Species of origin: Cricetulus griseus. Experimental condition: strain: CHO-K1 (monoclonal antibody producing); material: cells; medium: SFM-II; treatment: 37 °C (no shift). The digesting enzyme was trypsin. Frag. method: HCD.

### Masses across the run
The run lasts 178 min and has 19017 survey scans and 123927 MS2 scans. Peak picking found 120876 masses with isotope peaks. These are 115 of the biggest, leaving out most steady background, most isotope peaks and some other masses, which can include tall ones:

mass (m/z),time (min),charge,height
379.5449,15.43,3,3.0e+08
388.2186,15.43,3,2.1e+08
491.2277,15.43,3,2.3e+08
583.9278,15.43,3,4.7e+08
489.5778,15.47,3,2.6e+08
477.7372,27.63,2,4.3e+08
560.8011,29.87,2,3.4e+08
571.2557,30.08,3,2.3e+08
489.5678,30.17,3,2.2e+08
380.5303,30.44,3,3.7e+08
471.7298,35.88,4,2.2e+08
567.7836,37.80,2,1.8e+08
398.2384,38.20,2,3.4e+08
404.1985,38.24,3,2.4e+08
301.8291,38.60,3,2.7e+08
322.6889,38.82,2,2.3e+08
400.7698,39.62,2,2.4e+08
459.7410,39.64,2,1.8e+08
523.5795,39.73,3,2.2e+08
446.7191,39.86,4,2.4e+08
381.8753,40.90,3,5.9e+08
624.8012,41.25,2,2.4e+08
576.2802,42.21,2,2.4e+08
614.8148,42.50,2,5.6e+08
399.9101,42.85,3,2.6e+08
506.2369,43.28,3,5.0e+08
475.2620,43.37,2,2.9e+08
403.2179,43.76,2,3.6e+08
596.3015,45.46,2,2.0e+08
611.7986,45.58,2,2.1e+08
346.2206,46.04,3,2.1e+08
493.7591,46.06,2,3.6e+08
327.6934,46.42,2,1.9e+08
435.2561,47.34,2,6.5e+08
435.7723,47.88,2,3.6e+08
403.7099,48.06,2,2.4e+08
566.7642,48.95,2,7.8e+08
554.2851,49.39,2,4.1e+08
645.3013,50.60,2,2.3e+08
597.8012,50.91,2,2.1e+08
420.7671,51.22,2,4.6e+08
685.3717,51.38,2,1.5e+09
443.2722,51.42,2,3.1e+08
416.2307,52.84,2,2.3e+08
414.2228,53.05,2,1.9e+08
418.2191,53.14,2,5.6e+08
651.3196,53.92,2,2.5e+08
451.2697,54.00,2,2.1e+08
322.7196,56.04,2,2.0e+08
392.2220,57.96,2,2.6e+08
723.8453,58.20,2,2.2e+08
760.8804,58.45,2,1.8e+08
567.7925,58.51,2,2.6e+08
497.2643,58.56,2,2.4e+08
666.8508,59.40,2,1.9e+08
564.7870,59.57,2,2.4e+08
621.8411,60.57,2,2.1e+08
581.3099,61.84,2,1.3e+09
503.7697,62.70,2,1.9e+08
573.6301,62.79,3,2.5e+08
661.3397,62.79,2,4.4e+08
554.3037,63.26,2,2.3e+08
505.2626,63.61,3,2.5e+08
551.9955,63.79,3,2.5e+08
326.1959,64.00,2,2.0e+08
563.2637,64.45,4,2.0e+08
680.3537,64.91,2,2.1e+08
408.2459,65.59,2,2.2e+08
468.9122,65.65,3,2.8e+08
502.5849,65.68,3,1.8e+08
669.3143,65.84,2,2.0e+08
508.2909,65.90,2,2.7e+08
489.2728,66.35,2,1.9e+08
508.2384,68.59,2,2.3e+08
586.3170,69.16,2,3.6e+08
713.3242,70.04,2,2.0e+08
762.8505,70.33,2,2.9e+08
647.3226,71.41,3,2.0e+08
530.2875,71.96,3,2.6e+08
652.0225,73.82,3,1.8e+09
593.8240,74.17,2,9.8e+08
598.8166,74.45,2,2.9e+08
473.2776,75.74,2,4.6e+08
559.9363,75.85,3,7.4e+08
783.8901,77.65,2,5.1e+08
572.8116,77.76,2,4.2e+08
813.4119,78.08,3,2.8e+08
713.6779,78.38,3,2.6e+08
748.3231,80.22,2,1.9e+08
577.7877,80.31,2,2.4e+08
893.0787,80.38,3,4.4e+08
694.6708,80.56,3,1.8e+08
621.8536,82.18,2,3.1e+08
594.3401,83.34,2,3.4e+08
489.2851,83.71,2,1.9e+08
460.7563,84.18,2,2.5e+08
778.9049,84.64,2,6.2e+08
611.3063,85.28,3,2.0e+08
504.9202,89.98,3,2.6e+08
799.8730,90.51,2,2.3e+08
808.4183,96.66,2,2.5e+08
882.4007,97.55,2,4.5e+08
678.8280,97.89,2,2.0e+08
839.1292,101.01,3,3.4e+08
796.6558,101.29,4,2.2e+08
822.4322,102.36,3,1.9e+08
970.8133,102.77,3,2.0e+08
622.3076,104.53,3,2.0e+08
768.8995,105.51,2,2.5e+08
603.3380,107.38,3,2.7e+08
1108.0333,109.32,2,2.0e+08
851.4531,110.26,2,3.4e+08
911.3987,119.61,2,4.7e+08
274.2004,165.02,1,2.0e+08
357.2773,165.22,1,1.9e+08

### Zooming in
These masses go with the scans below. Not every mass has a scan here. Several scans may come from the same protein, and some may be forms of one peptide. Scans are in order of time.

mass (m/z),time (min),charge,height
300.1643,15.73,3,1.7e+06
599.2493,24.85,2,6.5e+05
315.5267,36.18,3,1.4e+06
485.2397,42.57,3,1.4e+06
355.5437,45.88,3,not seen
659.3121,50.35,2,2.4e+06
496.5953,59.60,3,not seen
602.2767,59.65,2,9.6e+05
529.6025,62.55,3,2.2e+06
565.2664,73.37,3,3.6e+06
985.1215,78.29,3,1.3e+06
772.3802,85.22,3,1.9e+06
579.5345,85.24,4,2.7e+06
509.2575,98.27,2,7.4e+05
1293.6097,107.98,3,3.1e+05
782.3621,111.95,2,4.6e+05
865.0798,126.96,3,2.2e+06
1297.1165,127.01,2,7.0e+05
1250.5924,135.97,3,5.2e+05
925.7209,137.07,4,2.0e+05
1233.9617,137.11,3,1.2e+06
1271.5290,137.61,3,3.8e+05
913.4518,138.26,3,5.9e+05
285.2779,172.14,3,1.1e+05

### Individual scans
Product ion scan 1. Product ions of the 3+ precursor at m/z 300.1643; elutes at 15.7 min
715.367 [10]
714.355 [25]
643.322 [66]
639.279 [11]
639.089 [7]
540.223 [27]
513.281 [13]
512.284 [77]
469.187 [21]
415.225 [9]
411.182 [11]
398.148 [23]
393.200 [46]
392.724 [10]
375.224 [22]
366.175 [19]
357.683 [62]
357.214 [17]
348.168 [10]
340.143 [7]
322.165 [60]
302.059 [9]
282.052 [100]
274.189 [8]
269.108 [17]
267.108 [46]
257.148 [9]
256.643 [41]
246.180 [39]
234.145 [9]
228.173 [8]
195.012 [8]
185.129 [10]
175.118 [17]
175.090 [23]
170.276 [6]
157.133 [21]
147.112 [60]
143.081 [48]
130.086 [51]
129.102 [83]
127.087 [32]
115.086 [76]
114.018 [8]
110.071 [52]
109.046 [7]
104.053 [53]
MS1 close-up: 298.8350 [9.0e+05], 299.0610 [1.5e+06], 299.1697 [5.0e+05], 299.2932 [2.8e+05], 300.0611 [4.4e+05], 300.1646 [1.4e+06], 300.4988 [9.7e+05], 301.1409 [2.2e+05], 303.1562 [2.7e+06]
Call: IAAMHEVK - very strong
Interpreted peaks: 147.11 y1 +K, 246.18 y2 +V, 375.22 y3 +E, 512.28 y4 +H, 256.64 y4++, 643.32 y5 +M, 322.17 y5++, 714.36 y6 +A, 357.68 y6++, 393.20 y7++ +A, 185.13 b2 +IA, 129.10 y1-H2O, 130.09 y1-NH3, 357.21 y3-H2O, 157.13 a2, 228.17 a3, 115.09 int. AA-CO, 143.08 int. AA, 267.11 int. HE, 269.11 int. MH, 340.14 int. AMH, 348.17 int. HEV-H2O, 366.18 int. HEV, 398.15 int. MHE, 411.18 int. AAMH, 469.19 int. AMHE, 104.05 Imm-M, 110.07 Imm-H

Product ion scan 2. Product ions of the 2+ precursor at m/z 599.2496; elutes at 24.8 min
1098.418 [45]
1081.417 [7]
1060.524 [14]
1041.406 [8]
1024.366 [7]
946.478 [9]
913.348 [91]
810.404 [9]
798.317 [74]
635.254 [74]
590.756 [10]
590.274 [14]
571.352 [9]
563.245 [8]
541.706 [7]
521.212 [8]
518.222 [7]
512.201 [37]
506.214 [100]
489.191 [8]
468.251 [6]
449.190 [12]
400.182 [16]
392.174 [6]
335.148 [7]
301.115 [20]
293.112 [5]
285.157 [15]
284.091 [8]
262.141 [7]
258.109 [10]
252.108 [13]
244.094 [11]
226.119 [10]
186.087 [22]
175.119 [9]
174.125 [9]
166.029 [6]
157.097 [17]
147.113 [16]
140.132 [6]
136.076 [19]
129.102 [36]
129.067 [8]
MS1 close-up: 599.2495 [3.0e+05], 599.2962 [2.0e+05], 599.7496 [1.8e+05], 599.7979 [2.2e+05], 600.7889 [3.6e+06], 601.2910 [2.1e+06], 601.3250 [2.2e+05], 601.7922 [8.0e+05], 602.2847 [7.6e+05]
Call: VGQDYEGGGC(cam)R - very strong
Interpreted peaks: 175.12 y1 +R, 335.15 y2 +C(cam), 392.17 y3 +G, 449.19 y4 +G, 506.21 y5 +G, 635.25 y6 +E, 798.32 y7 +Y, 913.35 y8 +D, 1041.41 y9 +Q, 521.21 y9++, 1098.42 y10 +G, 157.10 b2 +VG, 285.16 b3 +Q, 400.18 b4 +D, 563.25 b5 +Y, 489.19 y5-NH3, 1024.37 y9-NH3, 512.20 y9-H2O++, 1081.42 y10-NH3, 129.10 a2, 186.09 int. GQ, 244.09 int. QD, 293.11 int. YE, 301.12 int. GQD, 136.08 Imm-Y

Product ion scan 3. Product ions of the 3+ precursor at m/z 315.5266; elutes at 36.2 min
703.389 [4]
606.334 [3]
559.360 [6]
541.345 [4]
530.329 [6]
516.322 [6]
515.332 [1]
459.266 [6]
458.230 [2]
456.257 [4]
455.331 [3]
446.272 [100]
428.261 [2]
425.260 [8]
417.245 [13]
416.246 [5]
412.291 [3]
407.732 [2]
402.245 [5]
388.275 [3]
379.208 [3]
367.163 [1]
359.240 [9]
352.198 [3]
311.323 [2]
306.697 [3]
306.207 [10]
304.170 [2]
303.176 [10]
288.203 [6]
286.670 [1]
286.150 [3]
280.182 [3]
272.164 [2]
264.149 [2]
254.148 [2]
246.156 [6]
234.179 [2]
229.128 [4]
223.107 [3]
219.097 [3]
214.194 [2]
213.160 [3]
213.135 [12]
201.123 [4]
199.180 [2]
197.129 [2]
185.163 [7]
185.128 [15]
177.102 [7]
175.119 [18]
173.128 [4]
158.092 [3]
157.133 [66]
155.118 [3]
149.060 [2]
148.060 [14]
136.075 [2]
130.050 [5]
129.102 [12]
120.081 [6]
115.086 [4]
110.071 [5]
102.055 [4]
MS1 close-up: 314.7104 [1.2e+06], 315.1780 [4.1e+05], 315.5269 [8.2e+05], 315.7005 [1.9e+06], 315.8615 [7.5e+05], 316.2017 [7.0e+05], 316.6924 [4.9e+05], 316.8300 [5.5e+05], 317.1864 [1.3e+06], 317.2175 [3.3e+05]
Call: LKPFGVQR - very strong
Interpreted peaks: 175.12 y1 +R, 303.18 y2 +Q, 402.25 y3 +V, 459.27 y4 +G, 606.33 y5 +F, 703.39 y6 +P, 352.20 y6++, 416.25 y7++ +K, 272.16 b5++, 158.09 y1-NH3, 286.15 y2-NH3, 407.73 y7-NH3++, 214.19 a2, 120.08 Imm-F

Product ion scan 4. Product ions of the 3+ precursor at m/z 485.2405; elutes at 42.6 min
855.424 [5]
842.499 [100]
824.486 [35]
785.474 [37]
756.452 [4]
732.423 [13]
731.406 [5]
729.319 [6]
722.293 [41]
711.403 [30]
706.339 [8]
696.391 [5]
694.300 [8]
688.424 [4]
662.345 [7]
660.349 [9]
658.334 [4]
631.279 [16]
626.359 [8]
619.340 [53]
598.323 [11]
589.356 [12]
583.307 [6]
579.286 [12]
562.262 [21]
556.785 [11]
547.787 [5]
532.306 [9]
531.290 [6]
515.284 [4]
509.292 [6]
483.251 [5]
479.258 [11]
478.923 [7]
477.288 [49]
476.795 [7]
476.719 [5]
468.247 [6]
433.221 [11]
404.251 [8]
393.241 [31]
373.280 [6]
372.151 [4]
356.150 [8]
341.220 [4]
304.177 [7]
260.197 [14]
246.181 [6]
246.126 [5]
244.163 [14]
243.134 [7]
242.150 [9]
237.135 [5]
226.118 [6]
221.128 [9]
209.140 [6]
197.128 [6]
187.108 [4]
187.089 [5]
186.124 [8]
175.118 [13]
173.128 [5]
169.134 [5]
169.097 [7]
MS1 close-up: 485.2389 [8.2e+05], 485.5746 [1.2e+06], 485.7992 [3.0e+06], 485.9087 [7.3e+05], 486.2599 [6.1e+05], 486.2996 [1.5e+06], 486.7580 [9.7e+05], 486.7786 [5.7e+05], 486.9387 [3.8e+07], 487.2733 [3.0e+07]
Call: RFEEC(cam)ISQSAVK - very strong
Interpreted peaks: 246.18 y2 +VK, 404.25 y4 +SA, 532.31 y5 +Q, 619.34 y6 +S, 732.42 y7 +I, 304.18 b2 +RF, 433.22 b3 +E, 562.26 b4 +E, 722.29 b5 +C(cam), 515.28 y5-NH3, 694.30 a5

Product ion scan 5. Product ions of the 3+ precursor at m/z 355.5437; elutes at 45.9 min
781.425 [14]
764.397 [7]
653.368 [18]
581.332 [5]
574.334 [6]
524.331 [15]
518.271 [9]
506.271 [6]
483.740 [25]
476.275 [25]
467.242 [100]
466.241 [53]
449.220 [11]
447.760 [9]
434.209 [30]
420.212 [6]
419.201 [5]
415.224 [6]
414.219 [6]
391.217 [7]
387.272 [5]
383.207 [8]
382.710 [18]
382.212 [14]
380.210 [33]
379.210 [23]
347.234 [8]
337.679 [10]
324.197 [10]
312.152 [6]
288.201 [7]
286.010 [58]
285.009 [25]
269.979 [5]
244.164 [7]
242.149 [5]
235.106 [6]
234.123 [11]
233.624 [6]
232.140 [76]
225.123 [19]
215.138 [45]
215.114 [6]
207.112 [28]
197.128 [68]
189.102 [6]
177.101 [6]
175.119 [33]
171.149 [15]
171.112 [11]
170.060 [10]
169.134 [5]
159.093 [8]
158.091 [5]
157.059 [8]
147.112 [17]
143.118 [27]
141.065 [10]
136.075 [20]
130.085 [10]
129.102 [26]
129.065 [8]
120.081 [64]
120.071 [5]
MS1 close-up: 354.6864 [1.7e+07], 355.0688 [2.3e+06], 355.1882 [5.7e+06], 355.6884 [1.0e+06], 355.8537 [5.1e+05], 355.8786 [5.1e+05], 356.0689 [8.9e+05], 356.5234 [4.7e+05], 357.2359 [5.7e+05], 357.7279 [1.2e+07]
Call: LGLQEHVIR - very strong
Interpreted peaks: 175.12 y1 +R, 288.20 y2 +I, 387.27 y3 +V, 524.33 y4 +H, 653.37 y5 +E, 781.43 y6 +Q, 391.22 y6++, 447.76 y7++ +L, 476.28 y8++ +G, 171.11 b2 +LG, 158.09 y1-NH3, 764.40 y6-NH3, 382.21 y6-H2O++, 382.71 y6-NH3++, 380.21 b7-H2O++, 143.12 a2

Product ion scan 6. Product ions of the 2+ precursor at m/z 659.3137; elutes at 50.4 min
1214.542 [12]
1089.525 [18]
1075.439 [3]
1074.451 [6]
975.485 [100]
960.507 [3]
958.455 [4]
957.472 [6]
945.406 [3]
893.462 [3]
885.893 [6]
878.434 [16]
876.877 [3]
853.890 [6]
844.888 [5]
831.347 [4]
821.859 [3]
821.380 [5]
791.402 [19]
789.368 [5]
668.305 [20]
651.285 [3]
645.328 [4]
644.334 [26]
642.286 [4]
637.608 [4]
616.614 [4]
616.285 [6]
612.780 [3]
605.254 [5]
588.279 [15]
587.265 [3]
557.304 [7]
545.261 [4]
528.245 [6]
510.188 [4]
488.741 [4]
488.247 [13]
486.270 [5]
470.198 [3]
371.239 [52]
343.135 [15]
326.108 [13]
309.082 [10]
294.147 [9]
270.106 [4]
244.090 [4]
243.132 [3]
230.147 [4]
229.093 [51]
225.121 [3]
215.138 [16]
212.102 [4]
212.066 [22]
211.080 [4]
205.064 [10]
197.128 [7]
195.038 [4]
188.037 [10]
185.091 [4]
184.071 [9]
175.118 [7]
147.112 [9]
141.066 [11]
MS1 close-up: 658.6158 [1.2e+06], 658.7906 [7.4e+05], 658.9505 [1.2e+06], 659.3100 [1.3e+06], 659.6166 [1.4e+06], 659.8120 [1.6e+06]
Call: NNNPSFSADPVR - very strong
Interpreted peaks: 175.12 y1 +R, 371.24 y3 +PV, 486.27 y4 +D, 557.30 y5 +A, 644.33 y6 +S, 791.40 y7 +F, 878.43 y8 +S, 975.49 y9 +P, 488.25 y9++, 1089.53 y10 +N, 229.09 b2 +NN, 343.14 b3 +N, 957.47 y9-H2O, 958.46 y9-NH3, 211.08 b2-H2O, 212.07 b2-NH3, 326.11 b3-NH3, 510.19 b5-NH3, 185.09 int. PS, 197.13 int. PV, 212.10 int. NP, 605.25 int. PSFSAD

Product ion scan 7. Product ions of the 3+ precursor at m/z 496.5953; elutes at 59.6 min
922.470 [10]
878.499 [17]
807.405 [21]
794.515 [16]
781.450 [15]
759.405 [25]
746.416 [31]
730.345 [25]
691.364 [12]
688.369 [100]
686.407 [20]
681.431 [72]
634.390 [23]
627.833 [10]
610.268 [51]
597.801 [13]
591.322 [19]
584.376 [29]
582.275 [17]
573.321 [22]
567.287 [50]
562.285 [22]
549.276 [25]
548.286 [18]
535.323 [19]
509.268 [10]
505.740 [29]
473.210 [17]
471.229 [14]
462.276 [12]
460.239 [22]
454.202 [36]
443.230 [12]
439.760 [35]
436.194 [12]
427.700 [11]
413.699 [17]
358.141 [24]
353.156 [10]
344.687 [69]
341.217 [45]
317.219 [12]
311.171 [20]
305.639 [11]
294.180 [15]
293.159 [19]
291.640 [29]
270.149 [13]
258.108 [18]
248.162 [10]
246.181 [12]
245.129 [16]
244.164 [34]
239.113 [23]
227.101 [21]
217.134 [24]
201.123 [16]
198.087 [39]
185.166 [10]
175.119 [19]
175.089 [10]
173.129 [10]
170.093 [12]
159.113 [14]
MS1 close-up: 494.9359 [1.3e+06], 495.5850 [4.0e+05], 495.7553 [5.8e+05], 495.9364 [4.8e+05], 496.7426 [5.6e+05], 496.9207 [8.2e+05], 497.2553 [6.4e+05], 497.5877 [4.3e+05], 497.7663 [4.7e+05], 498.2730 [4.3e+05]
Call: RDNSHPFVGLAFK - very strong
Interpreted peaks: 294.18 y2 +FK, 535.32 y5 +GLA, 634.39 y6 +V, 781.45 y7 +F, 878.50 y8 +P, 439.76 y8++, 473.21 b4, 610.27 b5 +H, 305.64 b5++, 427.70 b7++ +PF, 505.74 b9++ +VG, 562.29 b10++ +L, 597.80 b11++ +A, 582.28 a5

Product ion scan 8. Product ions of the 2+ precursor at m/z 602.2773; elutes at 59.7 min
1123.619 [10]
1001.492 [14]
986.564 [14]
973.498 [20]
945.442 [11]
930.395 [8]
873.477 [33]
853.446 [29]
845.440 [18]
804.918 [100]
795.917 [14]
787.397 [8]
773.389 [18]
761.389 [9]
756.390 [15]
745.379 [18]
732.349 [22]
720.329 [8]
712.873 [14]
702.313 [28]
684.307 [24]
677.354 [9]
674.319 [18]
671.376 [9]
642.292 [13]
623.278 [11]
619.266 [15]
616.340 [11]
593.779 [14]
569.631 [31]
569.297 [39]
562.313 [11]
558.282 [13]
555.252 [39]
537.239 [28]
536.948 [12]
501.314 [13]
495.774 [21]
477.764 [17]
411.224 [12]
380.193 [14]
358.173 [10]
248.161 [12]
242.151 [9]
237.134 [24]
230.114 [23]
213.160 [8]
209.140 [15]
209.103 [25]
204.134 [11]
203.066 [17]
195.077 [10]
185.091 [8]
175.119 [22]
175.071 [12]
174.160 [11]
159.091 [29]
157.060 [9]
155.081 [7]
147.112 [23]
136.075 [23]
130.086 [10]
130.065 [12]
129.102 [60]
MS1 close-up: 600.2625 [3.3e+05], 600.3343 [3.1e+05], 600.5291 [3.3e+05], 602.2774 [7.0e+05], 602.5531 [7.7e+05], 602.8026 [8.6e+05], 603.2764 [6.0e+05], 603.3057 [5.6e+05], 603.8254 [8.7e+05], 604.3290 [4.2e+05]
Call: SDSDQLFYTK - strong
Interpreted peaks: 147.11 y1 +K, 248.16 y2 +T, 411.22 y3 +Y, 671.38 y5 +LF, 1001.49 y8 +SDQ, 203.07 b2 +SD, 129.10 y1-H2O, 130.09 y1-NH3, 175.07 a2, 136.08 Imm-Y

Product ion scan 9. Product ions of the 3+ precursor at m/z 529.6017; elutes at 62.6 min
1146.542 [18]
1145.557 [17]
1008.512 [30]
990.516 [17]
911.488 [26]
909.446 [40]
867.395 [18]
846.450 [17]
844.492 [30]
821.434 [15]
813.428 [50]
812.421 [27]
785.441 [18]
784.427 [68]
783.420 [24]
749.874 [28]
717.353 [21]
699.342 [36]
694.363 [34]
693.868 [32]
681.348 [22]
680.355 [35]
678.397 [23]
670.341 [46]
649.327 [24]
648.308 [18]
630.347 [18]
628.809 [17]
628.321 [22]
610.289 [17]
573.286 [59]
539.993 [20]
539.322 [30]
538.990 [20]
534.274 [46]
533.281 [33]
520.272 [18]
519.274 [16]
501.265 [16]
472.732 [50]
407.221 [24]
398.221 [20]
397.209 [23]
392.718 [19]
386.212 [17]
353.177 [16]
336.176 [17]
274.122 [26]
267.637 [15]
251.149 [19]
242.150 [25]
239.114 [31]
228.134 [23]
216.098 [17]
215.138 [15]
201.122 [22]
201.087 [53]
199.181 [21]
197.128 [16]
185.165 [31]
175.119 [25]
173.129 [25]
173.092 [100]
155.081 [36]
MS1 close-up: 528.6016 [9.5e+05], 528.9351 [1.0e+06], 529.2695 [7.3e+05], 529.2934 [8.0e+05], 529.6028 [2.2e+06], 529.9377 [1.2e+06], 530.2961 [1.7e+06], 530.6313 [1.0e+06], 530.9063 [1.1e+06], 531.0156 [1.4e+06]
Call: AELQHVDLFHYSK - very strong
Interpreted peaks: 397.21 y3 +YSK, 534.27 y4 +H, 267.64 y4++, 681.35 y5 +F, 909.45 y7 +DL, 1008.51 y8 +V, 1145.56 y9 +H, 573.29 y9++, 693.87 y11++ +LQ, 201.09 b2 +AE, 990.52 y8-H2O, 628.32 y10-H2O++, 628.81 y10-NH3++, 749.87 y12-NH3++, 173.09 a2, 398.22 int. LFH

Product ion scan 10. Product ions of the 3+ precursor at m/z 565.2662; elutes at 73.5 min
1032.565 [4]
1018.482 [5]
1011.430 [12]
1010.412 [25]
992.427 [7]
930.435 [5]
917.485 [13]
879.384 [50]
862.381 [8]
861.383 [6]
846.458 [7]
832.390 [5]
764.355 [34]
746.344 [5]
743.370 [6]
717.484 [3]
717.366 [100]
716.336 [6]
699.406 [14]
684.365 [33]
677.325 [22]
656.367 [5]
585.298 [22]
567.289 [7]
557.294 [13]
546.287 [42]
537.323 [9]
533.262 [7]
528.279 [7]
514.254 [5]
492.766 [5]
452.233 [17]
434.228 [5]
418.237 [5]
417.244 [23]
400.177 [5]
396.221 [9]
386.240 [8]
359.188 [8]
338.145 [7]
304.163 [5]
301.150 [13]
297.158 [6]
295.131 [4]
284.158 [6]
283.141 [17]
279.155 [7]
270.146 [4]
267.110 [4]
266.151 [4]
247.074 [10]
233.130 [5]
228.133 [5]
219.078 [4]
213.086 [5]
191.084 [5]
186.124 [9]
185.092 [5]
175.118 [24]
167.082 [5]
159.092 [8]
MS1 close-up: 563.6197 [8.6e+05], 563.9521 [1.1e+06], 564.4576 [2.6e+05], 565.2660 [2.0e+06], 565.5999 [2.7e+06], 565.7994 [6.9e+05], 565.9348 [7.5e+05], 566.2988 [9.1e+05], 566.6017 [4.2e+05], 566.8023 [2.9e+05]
Call: GKDGVGAVMDSMELER - very strong
Interpreted peaks: 175.12 y1 +R, 304.16 y2 +E, 417.24 y3 +L, 546.29 y4 +E, 677.33 y5 +M, 764.36 y6 +S, 879.38 y7 +D, 1010.41 y8 +M, 186.12 b2 +GK, 301.15 b3 +D, 514.25 b6 +GVG, 585.30 b7 +A, 684.37 b8 +V, 930.44 b10 +MD, 528.28 y4-H2O, 746.34 y6-H2O, 861.38 y7-H2O, 283.14 b3-H2O, 567.29 b7-H2O, 656.37 a8, 191.08 int. SM-CO, 219.08 int. SM, 228.13 int. VGA, 247.07 int. MD

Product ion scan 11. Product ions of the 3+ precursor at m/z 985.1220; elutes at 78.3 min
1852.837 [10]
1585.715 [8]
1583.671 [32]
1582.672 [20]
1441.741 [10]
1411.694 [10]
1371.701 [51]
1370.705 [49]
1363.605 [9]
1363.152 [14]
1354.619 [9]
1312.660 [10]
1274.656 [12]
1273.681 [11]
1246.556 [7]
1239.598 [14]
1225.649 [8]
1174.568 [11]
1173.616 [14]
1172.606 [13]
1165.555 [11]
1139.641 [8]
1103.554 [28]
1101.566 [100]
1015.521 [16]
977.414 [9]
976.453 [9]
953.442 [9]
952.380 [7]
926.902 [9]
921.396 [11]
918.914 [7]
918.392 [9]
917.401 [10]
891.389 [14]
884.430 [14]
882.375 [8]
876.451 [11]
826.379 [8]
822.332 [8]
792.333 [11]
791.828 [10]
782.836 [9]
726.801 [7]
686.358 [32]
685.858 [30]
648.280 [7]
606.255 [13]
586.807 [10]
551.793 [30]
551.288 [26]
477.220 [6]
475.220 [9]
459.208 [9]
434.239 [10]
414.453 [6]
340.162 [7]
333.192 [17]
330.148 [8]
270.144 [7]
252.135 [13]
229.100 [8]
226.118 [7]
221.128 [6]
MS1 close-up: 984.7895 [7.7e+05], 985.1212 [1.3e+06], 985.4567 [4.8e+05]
Call: MPTFESEETKDSEAPTAPQNSQLTWK as its M+1 isotope - very strong
Interpreted peaks: 333.19 y2 +WK, 434.24 y3 +T, 876.45 y7, 1101.57 y9 +PQ, 551.29 y9++, 1172.61 y10 +A, 586.81 y10++, 1370.71 y12 +PT, 685.86 y12++, 1441.74 y13 +A, 229.10 b2 +MP, 330.15 b3 +T, 477.22 b4 +F, 606.26 b5 +E, 822.33 b7 +SE, 648.28 b11++, 1582.67 b14 +SEA, 791.83 b14++, 1165.56 y21-NH3++, 459.21 b4-H2O, 882.38 b16-NH3++, 917.40 b17-H2O++, 226.12 int. PQ, 252.14 int. APT-H2O, 270.14 int. APT, 340.16 int. PQN, 475.22 int. PTFE, 551.79 y9++ isotope, 686.36 y12++ isotope, 792.33 b14++ isotope, 1173.62 y10 isotope, 1371.70 y12 isotope, 1583.67 b14 isotope

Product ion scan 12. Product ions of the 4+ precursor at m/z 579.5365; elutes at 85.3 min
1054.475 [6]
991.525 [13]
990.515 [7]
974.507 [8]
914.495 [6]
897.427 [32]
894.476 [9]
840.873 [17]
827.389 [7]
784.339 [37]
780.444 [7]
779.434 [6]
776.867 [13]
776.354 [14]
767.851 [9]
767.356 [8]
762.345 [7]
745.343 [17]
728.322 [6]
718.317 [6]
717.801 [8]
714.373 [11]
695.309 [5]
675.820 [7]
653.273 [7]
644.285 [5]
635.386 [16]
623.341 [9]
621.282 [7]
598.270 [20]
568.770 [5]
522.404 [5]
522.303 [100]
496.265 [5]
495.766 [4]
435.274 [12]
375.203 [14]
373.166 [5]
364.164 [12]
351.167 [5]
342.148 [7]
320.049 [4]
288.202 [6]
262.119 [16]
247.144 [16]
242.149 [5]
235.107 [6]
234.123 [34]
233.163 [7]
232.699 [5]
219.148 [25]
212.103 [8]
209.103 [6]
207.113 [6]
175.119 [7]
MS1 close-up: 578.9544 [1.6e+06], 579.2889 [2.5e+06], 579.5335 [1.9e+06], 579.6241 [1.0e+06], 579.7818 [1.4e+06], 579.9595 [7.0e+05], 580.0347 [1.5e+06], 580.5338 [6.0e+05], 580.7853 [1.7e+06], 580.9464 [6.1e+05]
Call: FVLQDGAHHMVDSNEISFIR - strong
Interpreted peaks: 175.12 y1 +R, 288.20 y2 +I, 435.27 y3 +F, 522.30 y4 +S, 635.39 y5 +I, 247.14 b2 +FV, 568.77 b10++, 675.82 b12++ +VD, 776.35 b14++ +SN, 840.87 b15++ +E, 897.43 b16++ +I, 767.36 b14-H2O++, 767.85 b14-NH3++, 219.15 a2, 207.11 int. SF-CO, 235.11 int. SF, 242.15 int. LQ
Apparently also in the isolation window: AHFQNFPNGVTDFIK (3+, m/z 578.95): 209.10 b2, 598.27 b5, 623.34 y5, 745.34 b6, 779.43 y7

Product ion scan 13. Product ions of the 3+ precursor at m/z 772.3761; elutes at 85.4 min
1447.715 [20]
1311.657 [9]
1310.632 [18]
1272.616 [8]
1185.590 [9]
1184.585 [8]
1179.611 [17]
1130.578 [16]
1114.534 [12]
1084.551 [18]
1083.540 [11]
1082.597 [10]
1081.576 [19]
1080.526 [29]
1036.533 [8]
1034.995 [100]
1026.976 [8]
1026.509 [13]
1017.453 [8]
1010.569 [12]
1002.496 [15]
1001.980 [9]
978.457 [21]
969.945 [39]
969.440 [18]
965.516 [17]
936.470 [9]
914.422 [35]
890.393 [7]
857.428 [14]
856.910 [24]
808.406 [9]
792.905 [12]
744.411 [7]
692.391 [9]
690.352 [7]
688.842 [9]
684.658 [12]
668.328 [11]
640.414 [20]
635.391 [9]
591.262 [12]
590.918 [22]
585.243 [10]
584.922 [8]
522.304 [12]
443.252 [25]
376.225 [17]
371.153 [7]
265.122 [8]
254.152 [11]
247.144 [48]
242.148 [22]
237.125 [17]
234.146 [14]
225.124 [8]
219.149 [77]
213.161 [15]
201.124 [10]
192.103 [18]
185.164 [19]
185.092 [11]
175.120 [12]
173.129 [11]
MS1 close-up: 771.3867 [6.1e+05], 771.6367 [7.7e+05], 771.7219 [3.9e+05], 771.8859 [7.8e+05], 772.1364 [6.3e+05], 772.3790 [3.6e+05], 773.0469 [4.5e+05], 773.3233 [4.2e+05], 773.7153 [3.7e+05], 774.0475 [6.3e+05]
The same neutral mass as scan 12, at another charge and at about the same time. Shared peaks include scan 12's b2, y1, y4 and y5.
Call: FVLQDGAHHMVDSNEISFIR - very strong
Interpreted peaks: 175.12 y1 +R, 522.30 y4 +SFI, 635.39 y5 +I, 965.52 y8 +SNE, 1080.53 y9 +D, 1179.61 y10 +V, 1310.63 y11 +M, 1447.72 y12 +H, 856.91 y15++ +GAH, 914.42 y16++ +D, 978.46 y17++ +Q, 1035.00 y18++ +L, 1084.55 y19++ +V, 247.14 b2 +FV, 969.44 y17-H2O++, 969.95 y17-NH3++, 219.15 a2, 173.13 int. IS-CO, 185.16 int. VL-CO, 201.12 int. IS, 213.16 int. VL, 242.15 int. LQ

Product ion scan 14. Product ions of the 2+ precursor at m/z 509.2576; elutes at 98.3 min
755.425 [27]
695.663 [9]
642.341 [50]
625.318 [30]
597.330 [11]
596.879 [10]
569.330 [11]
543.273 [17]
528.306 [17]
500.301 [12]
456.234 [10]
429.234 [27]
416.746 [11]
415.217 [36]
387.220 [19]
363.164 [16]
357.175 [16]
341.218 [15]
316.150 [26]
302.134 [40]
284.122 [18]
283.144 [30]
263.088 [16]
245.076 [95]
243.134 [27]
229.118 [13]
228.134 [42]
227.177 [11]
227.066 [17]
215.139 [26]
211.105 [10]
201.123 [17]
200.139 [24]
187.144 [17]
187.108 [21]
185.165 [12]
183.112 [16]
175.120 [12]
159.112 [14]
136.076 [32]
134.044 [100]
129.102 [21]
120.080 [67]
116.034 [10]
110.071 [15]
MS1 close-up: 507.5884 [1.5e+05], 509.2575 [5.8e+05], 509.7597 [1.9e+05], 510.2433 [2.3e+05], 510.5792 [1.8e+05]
Call: VSDLLNLED - very strong
Interpreted peaks: 134.04 y1 +D, 263.09 y2 +E, 187.11 b2 +VS, 302.13 b3 +D, 415.22 b4 +L, 528.31 b5 +L, 642.34 b6 +N, 755.43 b7 +L, 116.03 y1-H2O, 245.08 y2-H2O, 284.12 b3-H2O, 625.32 b6-NH3, 159.11 a2, 387.22 a4, 200.14 int. LN-CO, 201.12 int. DL-CO, 215.14 int. LE-CO, 227.18 int. LL, 228.13 int. LN, 229.12 int. DL, 243.13 int. LE, 316.15 int. SDL, 341.22 int. LLN, 357.18 int. NLE, 429.23 int. SDLL

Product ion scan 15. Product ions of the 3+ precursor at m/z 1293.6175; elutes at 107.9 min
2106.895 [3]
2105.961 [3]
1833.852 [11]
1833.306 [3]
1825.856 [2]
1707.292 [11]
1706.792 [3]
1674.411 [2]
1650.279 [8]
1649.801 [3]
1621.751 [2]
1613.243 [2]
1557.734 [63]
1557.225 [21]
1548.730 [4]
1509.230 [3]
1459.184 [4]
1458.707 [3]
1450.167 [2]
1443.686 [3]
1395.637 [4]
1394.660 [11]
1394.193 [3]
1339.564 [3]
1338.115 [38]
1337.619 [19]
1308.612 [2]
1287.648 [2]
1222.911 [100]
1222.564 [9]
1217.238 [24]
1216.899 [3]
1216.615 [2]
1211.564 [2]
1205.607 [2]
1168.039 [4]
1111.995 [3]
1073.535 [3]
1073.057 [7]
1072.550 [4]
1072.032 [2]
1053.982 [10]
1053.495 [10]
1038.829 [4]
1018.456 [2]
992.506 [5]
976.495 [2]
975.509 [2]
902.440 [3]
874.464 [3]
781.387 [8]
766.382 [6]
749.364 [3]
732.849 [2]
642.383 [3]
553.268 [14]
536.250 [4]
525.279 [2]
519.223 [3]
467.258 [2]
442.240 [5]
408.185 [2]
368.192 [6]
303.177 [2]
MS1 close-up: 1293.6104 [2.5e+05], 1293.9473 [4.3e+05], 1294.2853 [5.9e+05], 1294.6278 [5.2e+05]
Call: NVPGVNGQPTQLPNEIDAAC(cam)PLERPEWDFTTEAGR - strong
Interpreted peaks: 303.18 y3 +AGR, 781.39 y7, 732.85 y12++, 1706.79 y14 +LE, 902.44 y15++ +P, 2105.96 y18 +AAC(cam), 1053.50 y18++, 1337.62 y23++, 1557.23 y27++, 1649.80 y29++ +GQ, 368.19 b4, 467.26 b5 +V, 766.38 b8 +NGQ, 1205.61 b12, 1548.73 y27-NH3++, 749.36 b8-NH3, 1338.12 y23++ isotope, 1557.73 y27++ isotope

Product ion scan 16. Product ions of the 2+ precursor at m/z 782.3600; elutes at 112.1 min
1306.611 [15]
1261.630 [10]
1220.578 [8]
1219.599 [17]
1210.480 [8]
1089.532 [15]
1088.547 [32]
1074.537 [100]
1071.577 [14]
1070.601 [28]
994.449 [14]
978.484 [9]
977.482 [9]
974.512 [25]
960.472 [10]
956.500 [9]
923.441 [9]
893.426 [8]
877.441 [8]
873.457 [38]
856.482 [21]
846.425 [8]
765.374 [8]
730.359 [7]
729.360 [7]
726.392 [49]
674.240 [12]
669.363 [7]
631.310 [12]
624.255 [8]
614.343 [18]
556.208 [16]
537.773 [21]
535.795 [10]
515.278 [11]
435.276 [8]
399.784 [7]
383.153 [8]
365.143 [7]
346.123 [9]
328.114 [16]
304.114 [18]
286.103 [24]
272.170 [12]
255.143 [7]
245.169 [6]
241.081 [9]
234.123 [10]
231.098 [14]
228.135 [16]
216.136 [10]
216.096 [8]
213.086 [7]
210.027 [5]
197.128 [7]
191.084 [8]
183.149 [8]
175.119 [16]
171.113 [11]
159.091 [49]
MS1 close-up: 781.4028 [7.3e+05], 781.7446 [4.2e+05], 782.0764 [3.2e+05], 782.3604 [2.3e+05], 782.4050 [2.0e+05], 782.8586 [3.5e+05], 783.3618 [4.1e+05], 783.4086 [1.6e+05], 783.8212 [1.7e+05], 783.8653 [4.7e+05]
Call: SSEWPTFDVGWPR - very strong
Interpreted peaks: 175.12 y1 +R, 272.17 y2 +P, 515.28 y4 +GW, 614.34 y5 +V, 729.36 y6 +D, 977.48 y8 +TF, 1074.54 y9 +P, 537.77 y9++, 304.11 b3 +SSE, 255.14 y2-NH3, 286.10 b3-H2O, 159.09 Imm-W, 978.48 y8 isotope

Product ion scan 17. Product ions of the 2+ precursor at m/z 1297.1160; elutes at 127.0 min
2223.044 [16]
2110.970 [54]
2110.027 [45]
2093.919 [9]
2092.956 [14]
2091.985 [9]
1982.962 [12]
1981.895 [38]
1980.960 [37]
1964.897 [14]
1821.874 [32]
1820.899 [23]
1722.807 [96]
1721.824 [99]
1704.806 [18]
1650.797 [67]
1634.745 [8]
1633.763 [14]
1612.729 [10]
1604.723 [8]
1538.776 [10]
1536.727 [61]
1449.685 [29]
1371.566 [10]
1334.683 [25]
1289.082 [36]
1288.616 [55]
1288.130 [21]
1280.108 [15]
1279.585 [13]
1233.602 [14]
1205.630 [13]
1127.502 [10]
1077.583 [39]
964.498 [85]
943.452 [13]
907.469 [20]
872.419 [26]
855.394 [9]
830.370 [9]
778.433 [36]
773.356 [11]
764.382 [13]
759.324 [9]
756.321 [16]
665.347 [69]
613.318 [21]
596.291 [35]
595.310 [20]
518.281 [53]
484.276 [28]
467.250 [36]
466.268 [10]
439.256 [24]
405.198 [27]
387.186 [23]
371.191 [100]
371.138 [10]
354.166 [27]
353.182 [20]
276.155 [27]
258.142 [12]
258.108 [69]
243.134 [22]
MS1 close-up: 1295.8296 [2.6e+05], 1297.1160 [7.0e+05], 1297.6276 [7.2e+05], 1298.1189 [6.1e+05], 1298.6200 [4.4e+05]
Call: QELIEC(cam)VANSDEQLGELFLEEK - very strong
Interpreted peaks: 276.16 y2 +EK, 405.20 y3 +E, 518.28 y4 +L, 665.35 y5 +F, 778.43 y6 +L, 907.47 y7 +E, 964.50 y8 +G, 1077.58 y9 +L, 1205.63 y10 +Q, 1334.68 y11 +E, 1536.73 y13 +SD, 1650.80 y14 +N, 1721.82 y15 +A, 1820.90 y16 +V, 2223.04 y19 +IEC(cam), 258.11 b2 +QE, 371.19 b3 +L, 484.28 b4 +I, 613.32 b5 +E, 773.36 b6 +C(cam), 872.42 b7 +V, 943.45 b8 +A, 258.14 y2-H2O, 387.19 y3-H2O, 1633.76 y14-NH3, 1704.81 y15-NH3, 2092.96 y18-NH3, 353.18 b3-H2O, 354.17 b3-NH3, 466.27 b4-H2O, 467.25 b4-NH3, 595.31 b5-H2O, 596.29 b5-NH3, 756.32 b6-NH3, 855.39 b7-NH3, 1127.50 b10-NH3, 1371.57 b12-NH3, 1612.73 b14-NH3, 1288.13 precursor-H2O++, 1288.62 precursor-NH3++, 243.13 int. EL

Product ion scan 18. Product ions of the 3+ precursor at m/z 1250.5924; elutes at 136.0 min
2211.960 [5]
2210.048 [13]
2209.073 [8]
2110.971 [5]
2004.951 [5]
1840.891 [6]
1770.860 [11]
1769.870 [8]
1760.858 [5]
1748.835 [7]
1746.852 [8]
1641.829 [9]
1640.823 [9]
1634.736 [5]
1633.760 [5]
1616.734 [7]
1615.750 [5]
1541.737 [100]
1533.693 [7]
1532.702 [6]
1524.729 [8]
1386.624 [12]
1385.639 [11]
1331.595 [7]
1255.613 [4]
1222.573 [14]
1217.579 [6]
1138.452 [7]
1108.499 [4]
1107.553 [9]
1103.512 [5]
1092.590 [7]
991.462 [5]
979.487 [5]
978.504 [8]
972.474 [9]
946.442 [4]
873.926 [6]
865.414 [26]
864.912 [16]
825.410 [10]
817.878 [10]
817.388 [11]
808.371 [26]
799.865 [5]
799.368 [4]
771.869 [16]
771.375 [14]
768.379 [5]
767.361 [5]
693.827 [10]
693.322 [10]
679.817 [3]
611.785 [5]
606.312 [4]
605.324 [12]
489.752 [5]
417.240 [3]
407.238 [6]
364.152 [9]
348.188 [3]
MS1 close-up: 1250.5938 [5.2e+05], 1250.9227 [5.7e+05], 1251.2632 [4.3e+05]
Call: HGVITGQDGIEDYFTLYAEVPLNNMFGYSTELR - very strong
Interpreted peaks: 417.24 y3 +ELR, 605.32 y5 +ST, 768.38 y6 +Y, 825.41 y7 +G, 972.47 y8 +F, 1103.51 y9 +M, 1217.58 y10 +N, 1331.60 y11 +N, 1541.74 y13 +PL, 771.38 y13++, 1640.82 y14 +V, 1769.87 y15 +E, 1840.89 y16 +A, 1386.62 y23++, 407.24 b4, 865.41 b9, 978.50 b10 +I, 489.75 b10++, 1107.55 b11 +E, 1222.57 b12 +D, 611.79 b12++, 1385.64 b13 +Y, 693.32 b13++, 1532.70 b14 +F, 1633.76 b15 +T, 817.39 b15++, 1746.85 b16 +L, 873.93 b16++, 2209.07 b20, 1616.73 b29++, 808.37 y7-NH3, 1524.73 y13-NH3, 1255.61 y21-H2O++, 1615.75 b15-H2O, 864.91 b16-H2O++, 946.44 b17-H2O++, 364.15 int. YAE, 693.83 b13++ isotope, 1533.69 b14 isotope, 1641.83 y14 isotope, 1770.86 y15 isotope

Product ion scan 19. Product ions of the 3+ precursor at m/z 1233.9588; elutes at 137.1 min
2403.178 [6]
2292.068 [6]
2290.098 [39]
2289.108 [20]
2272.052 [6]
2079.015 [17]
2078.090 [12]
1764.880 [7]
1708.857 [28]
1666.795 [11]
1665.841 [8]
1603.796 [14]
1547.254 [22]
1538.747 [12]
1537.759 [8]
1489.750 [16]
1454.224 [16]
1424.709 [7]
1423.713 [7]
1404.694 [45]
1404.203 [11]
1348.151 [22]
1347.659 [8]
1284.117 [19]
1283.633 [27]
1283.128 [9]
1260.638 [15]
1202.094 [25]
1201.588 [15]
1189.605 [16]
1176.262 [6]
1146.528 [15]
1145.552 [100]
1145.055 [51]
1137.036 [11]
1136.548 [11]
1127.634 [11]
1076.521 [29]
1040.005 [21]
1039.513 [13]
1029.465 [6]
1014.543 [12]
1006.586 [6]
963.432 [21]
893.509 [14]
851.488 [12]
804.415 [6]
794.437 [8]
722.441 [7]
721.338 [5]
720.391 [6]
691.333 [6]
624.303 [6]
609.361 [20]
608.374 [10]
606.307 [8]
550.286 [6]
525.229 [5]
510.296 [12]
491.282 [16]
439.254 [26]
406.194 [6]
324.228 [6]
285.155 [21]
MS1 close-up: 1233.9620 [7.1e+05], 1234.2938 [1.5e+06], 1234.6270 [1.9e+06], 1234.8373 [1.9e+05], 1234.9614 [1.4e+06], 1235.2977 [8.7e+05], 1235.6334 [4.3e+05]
Call: GVQPLLDAVLEYLPNPSEVQNYAILNQDDSKEK - very strong
Interpreted peaks: 491.28 y4, 606.31 y5 +D, 721.34 y6 +D, 963.43 y8 +NQ, 1076.52 y9 +L, 1189.61 y10 +I, 1260.64 y11 +A, 1423.71 y12 +Y, 1537.76 y13 +N, 1764.88 y15 +VQ, 1039.51 y18++ +PSE, 2289.11 y20 +PN, 1145.06 y20++, 1201.59 y21++ +L, 1283.13 y22++ +Y, 1347.66 y23++ +E, 1404.20 y24++ +L, 285.16 b3 +GVQ, 608.37 b6 +PLL, 794.44 b8 +DA, 893.51 b9 +V, 1006.59 b10 +L, 2272.05 y20-NH3, 1136.55 y20-NH3++, 324.23 int. PLL, 406.19 int. LEY, 439.25 int. PLLD, 510.30 int. PLLDA, 525.23 int. PNPSE, 609.36 int. PLLDAV, 624.30 int. PNPSEV, 1145.55 y20++ isotope, 1202.09 y21++ isotope, 1348.15 y23++ isotope, 1424.71 y12 isotope, 2290.10 y20 isotope

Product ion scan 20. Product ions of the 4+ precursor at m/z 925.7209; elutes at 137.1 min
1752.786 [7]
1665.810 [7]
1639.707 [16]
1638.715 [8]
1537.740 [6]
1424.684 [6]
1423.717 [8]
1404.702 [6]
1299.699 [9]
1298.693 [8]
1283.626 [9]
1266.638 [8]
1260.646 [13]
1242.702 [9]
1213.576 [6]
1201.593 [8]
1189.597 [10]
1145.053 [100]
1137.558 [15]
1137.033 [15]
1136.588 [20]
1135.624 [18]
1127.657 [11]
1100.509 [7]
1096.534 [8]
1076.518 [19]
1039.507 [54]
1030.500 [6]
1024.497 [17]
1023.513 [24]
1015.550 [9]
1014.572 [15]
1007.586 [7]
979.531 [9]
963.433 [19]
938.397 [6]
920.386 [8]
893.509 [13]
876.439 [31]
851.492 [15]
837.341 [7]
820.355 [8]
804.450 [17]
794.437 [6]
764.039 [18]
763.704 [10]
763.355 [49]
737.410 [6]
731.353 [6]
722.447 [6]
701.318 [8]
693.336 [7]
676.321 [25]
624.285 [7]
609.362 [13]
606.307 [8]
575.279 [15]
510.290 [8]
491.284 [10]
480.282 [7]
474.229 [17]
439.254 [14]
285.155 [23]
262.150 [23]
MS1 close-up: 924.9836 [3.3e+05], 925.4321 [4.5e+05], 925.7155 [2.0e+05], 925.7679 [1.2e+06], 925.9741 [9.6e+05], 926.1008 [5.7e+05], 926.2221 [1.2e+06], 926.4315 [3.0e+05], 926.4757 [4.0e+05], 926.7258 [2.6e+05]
Same neutral mass as scan 19, in a different charge state and at about the same time. Recurring here: that scan's y9, y10, y11, y12, y13, y18++, y20++ and y21++.
Call: GVQPLLDAVLEYLPNPSEVQNYAILNQDDSKEK - very strong
Interpreted peaks: 491.28 y4, 606.31 y5 +D, 963.43 y8 +NQD, 1076.52 y9 +L, 1189.60 y10 +I, 1260.65 y11 +A, 1423.72 y12 +Y, 1537.74 y13 +N, 1665.81 y14 +Q, 1039.51 y18++, 693.34 y18+++, 1096.53 y19++ +N, 731.35 y19+++, 1145.05 y20++ +P, 763.70 y20+++, 1201.59 y21++ +L, 285.16 b3 +GVQ, 794.44 b8, 893.51 b9 +V, 1135.62 b11 +LE, 1298.69 b12 +Y, 1030.50 y18-H2O++, 439.25 int. PLLD, 510.29 int. PLLDA, 609.36 int. PLLDAV, 764.04 y20+++ isotope, 1299.70 b12 isotope

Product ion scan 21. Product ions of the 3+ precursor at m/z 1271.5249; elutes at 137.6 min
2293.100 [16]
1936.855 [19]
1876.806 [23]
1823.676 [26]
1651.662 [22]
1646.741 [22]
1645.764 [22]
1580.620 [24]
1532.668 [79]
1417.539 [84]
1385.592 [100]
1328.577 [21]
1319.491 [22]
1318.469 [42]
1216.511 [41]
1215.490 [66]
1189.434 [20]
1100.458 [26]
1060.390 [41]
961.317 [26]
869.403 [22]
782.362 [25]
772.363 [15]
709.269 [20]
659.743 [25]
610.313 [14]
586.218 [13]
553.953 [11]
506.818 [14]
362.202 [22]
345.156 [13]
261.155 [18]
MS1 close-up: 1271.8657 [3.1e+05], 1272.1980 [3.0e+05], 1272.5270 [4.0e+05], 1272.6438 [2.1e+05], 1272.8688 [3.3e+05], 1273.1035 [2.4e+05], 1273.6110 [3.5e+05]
Call: MHADMMEDVEEVYAGDIC(cam)ALFGIDC(cam)ASGDTFTNK - very strong
Interpreted peaks: 261.16 y2 +NK, 362.20 y3 +T, 610.31 y5 +TF, 782.36 y7 +GD, 869.40 y8 +S, 1100.46 y10 +C(cam)A, 1215.49 y11 +D, 1328.58 y12 +I, 1385.59 y13 +G, 1532.67 y14 +F, 1645.76 y15 +L, 1876.81 y17 +C(cam)A, 586.22 b5, 961.32 b8 +MED, 1060.39 b9 +V, 1189.43 b10 +E, 1318.47 b11 +E, 659.74 b11++, 1417.54 b12 +V, 709.27 b12++, 1580.62 b13 +Y, 1651.66 b14 +A, 1823.68 b16 +GD, 345.16 int. IC(cam)A

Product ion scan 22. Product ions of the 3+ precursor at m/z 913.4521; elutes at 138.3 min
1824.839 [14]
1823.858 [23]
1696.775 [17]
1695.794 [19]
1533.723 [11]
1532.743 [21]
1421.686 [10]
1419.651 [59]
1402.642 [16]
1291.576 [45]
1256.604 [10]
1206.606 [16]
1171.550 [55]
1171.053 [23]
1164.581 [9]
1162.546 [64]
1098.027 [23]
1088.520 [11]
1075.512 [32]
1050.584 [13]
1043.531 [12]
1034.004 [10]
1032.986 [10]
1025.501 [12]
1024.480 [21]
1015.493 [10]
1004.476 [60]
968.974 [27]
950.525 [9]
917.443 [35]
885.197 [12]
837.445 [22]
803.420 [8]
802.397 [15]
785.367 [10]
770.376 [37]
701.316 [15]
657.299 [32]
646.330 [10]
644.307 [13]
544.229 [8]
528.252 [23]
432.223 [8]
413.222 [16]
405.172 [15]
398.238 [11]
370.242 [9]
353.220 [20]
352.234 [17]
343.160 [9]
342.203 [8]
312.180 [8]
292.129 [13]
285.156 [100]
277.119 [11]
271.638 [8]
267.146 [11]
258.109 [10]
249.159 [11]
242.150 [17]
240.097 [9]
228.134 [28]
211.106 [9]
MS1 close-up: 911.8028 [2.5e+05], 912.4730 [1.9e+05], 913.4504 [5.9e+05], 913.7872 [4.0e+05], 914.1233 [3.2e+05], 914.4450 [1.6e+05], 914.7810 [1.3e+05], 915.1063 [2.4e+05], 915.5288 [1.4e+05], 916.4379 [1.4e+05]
Call: INGIFEQLGAYIQESASFLEDTHR - very strong
Interpreted peaks: 312.18 y2 +HR, 413.22 y3 +T, 528.25 y4 +D, 657.30 y5 +E, 770.38 y6 +L, 917.44 y7 +F, 1004.48 y8 +S, 1075.51 y9 +A, 1162.55 y10 +S, 1291.58 y11 +E, 1419.65 y12 +Q, 1532.74 y13 +I, 1695.79 y14 +Y, 1823.86 y16 +GA, 968.97 y17++ +L, 1032.99 y18++ +Q, 1171.05 y20++ +FE, 228.13 b2 +IN, 285.16 b3 +G, 398.24 b4 +I, 802.40 b7 +FEQ, 1206.61 b11, 1402.64 y12-NH3, 701.32 y12-H2O++, 1024.48 y18-NH3++, 1088.52 y19-H2O++, 211.11 b2-NH3, 267.15 b3-H2O, 785.37 b7-NH3, 370.24 a4, 240.10 int. EQ-H2O, 242.15 int. QL, 258.11 int. EQ, 277.12 int. FE, 292.13 int. GAY, 405.17 int. FEQ, 432.22 int. NGIF, 1171.55 y20++ isotope

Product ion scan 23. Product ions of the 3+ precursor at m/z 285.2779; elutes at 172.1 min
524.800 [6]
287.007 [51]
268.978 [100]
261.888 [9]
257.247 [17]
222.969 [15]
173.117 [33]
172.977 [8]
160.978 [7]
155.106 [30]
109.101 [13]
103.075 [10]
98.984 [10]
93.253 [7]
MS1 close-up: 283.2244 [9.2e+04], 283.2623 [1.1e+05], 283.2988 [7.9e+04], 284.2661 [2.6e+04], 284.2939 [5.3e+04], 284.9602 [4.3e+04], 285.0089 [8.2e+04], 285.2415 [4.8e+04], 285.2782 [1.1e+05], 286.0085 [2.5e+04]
Call: none found

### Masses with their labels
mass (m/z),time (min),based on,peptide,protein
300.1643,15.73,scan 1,IAAMHEVK,Gfm1
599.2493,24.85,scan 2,VGQDYEGGGC(cam)R,"Procollagen-lysine,2-oxoglutarate 5-dioxygenase 1 (A0A061II70)"
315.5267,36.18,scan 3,LKPFGVQR,Grhpr
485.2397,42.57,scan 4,RFEEC(cam)ISQSAVK,"Procollagen-lysine,2-oxoglutarate 5-dioxygenase 1 (A0A061II70)"
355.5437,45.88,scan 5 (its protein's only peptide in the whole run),LGLQEHVIR,Mitogen-activated protein kinase kinase kinase 4 (G3HGQ5) (rests on one peptide)
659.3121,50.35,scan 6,NNNPSFSADPVR,Bromodomain-containing protein 4-like (A0A9J7EYU5)
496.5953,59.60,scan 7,RDNSHPFVGLAFK,Gfm1
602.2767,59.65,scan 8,SDSDQLFYTK,"Procollagen-lysine,2-oxoglutarate 5-dioxygenase 1 (A0A061II70)"
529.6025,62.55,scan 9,AELQHVDLFHYSK,"Procollagen-lysine,2-oxoglutarate 5-dioxygenase 1 (A0A061II70)"
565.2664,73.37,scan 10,GKDGVGAVMDSMELER,Gfm1
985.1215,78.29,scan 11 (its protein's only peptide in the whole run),MPTFESEETKDSEAPTAPQNSQLTWK as its M+1 isotope,Striatin-3 (A0A061HZP0) (rests on one peptide)
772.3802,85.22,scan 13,FVLQDGAHHMVDSNEISFIR,Gfm1
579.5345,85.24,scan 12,FVLQDGAHHMVDSNEISFIR,Gfm1
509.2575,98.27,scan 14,VSDLLNLED,Bromodomain-containing protein 4-like (A0A9J7EYU5)
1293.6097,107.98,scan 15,NVPGVNGQPTQLPNEIDAAC(cam)PLERPEWDFTTEAGR,Bromodomain-containing protein 4-like (A0A9J7EYU5)
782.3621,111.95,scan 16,SSEWPTFDVGWPR,Bromodomain-containing protein 4-like (A0A9J7EYU5)
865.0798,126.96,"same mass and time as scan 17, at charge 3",QELIEC(cam)VANSDEQLGELFLEEK,Gfm1
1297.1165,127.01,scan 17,QELIEC(cam)VANSDEQLGELFLEEK,Gfm1
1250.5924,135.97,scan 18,HGVITGQDGIEDYFTLYAEVPLNNMFGYSTELR,Gfm1
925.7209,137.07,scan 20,GVQPLLDAVLEYLPNPSEVQNYAILNQDDSKEK,Gfm1
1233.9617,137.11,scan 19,GVQPLLDAVLEYLPNPSEVQNYAILNQDDSKEK,Gfm1
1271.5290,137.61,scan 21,MHADMMEDVEEVYAGDIC(cam)ALFGIDC(cam)ASGDTFTNK,Gfm1
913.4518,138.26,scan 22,INGIFEQLGAYIQESASFLEDTHR,"a variant or close relative of Procollagen-lysine,2-oxoglutarate 5-dioxygenase 1 (A0A061II70)"
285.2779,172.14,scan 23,no label,-

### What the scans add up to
- Scans 1, 7, 10, 12, 13, 17, 18, 19, 20 and 21: 8 peptides of Elongation factor G, mitochondrial (Gfm1, G3I518). These scans cover residues 74-97, 252-273, 306-338, 347-359, 401-434, 609-628 and 672-704 of its 751 residues.
- Scans 2, 4, 8, 9 and 22: 5 peptides of Procollagen-lysine,2-oxoglutarate 5-dioxygenase 1 (H671_2g5902, A0A061II70) or of its close relatives.
- Scans 6, 14, 15 and 16: 4 peptides of Bromodomain-containing protein 4-like (LOC113832785, A0A9J7EYU5). These scans cover residues 111-123, 318-329, 371-405 and 608-616 of its 616 residues.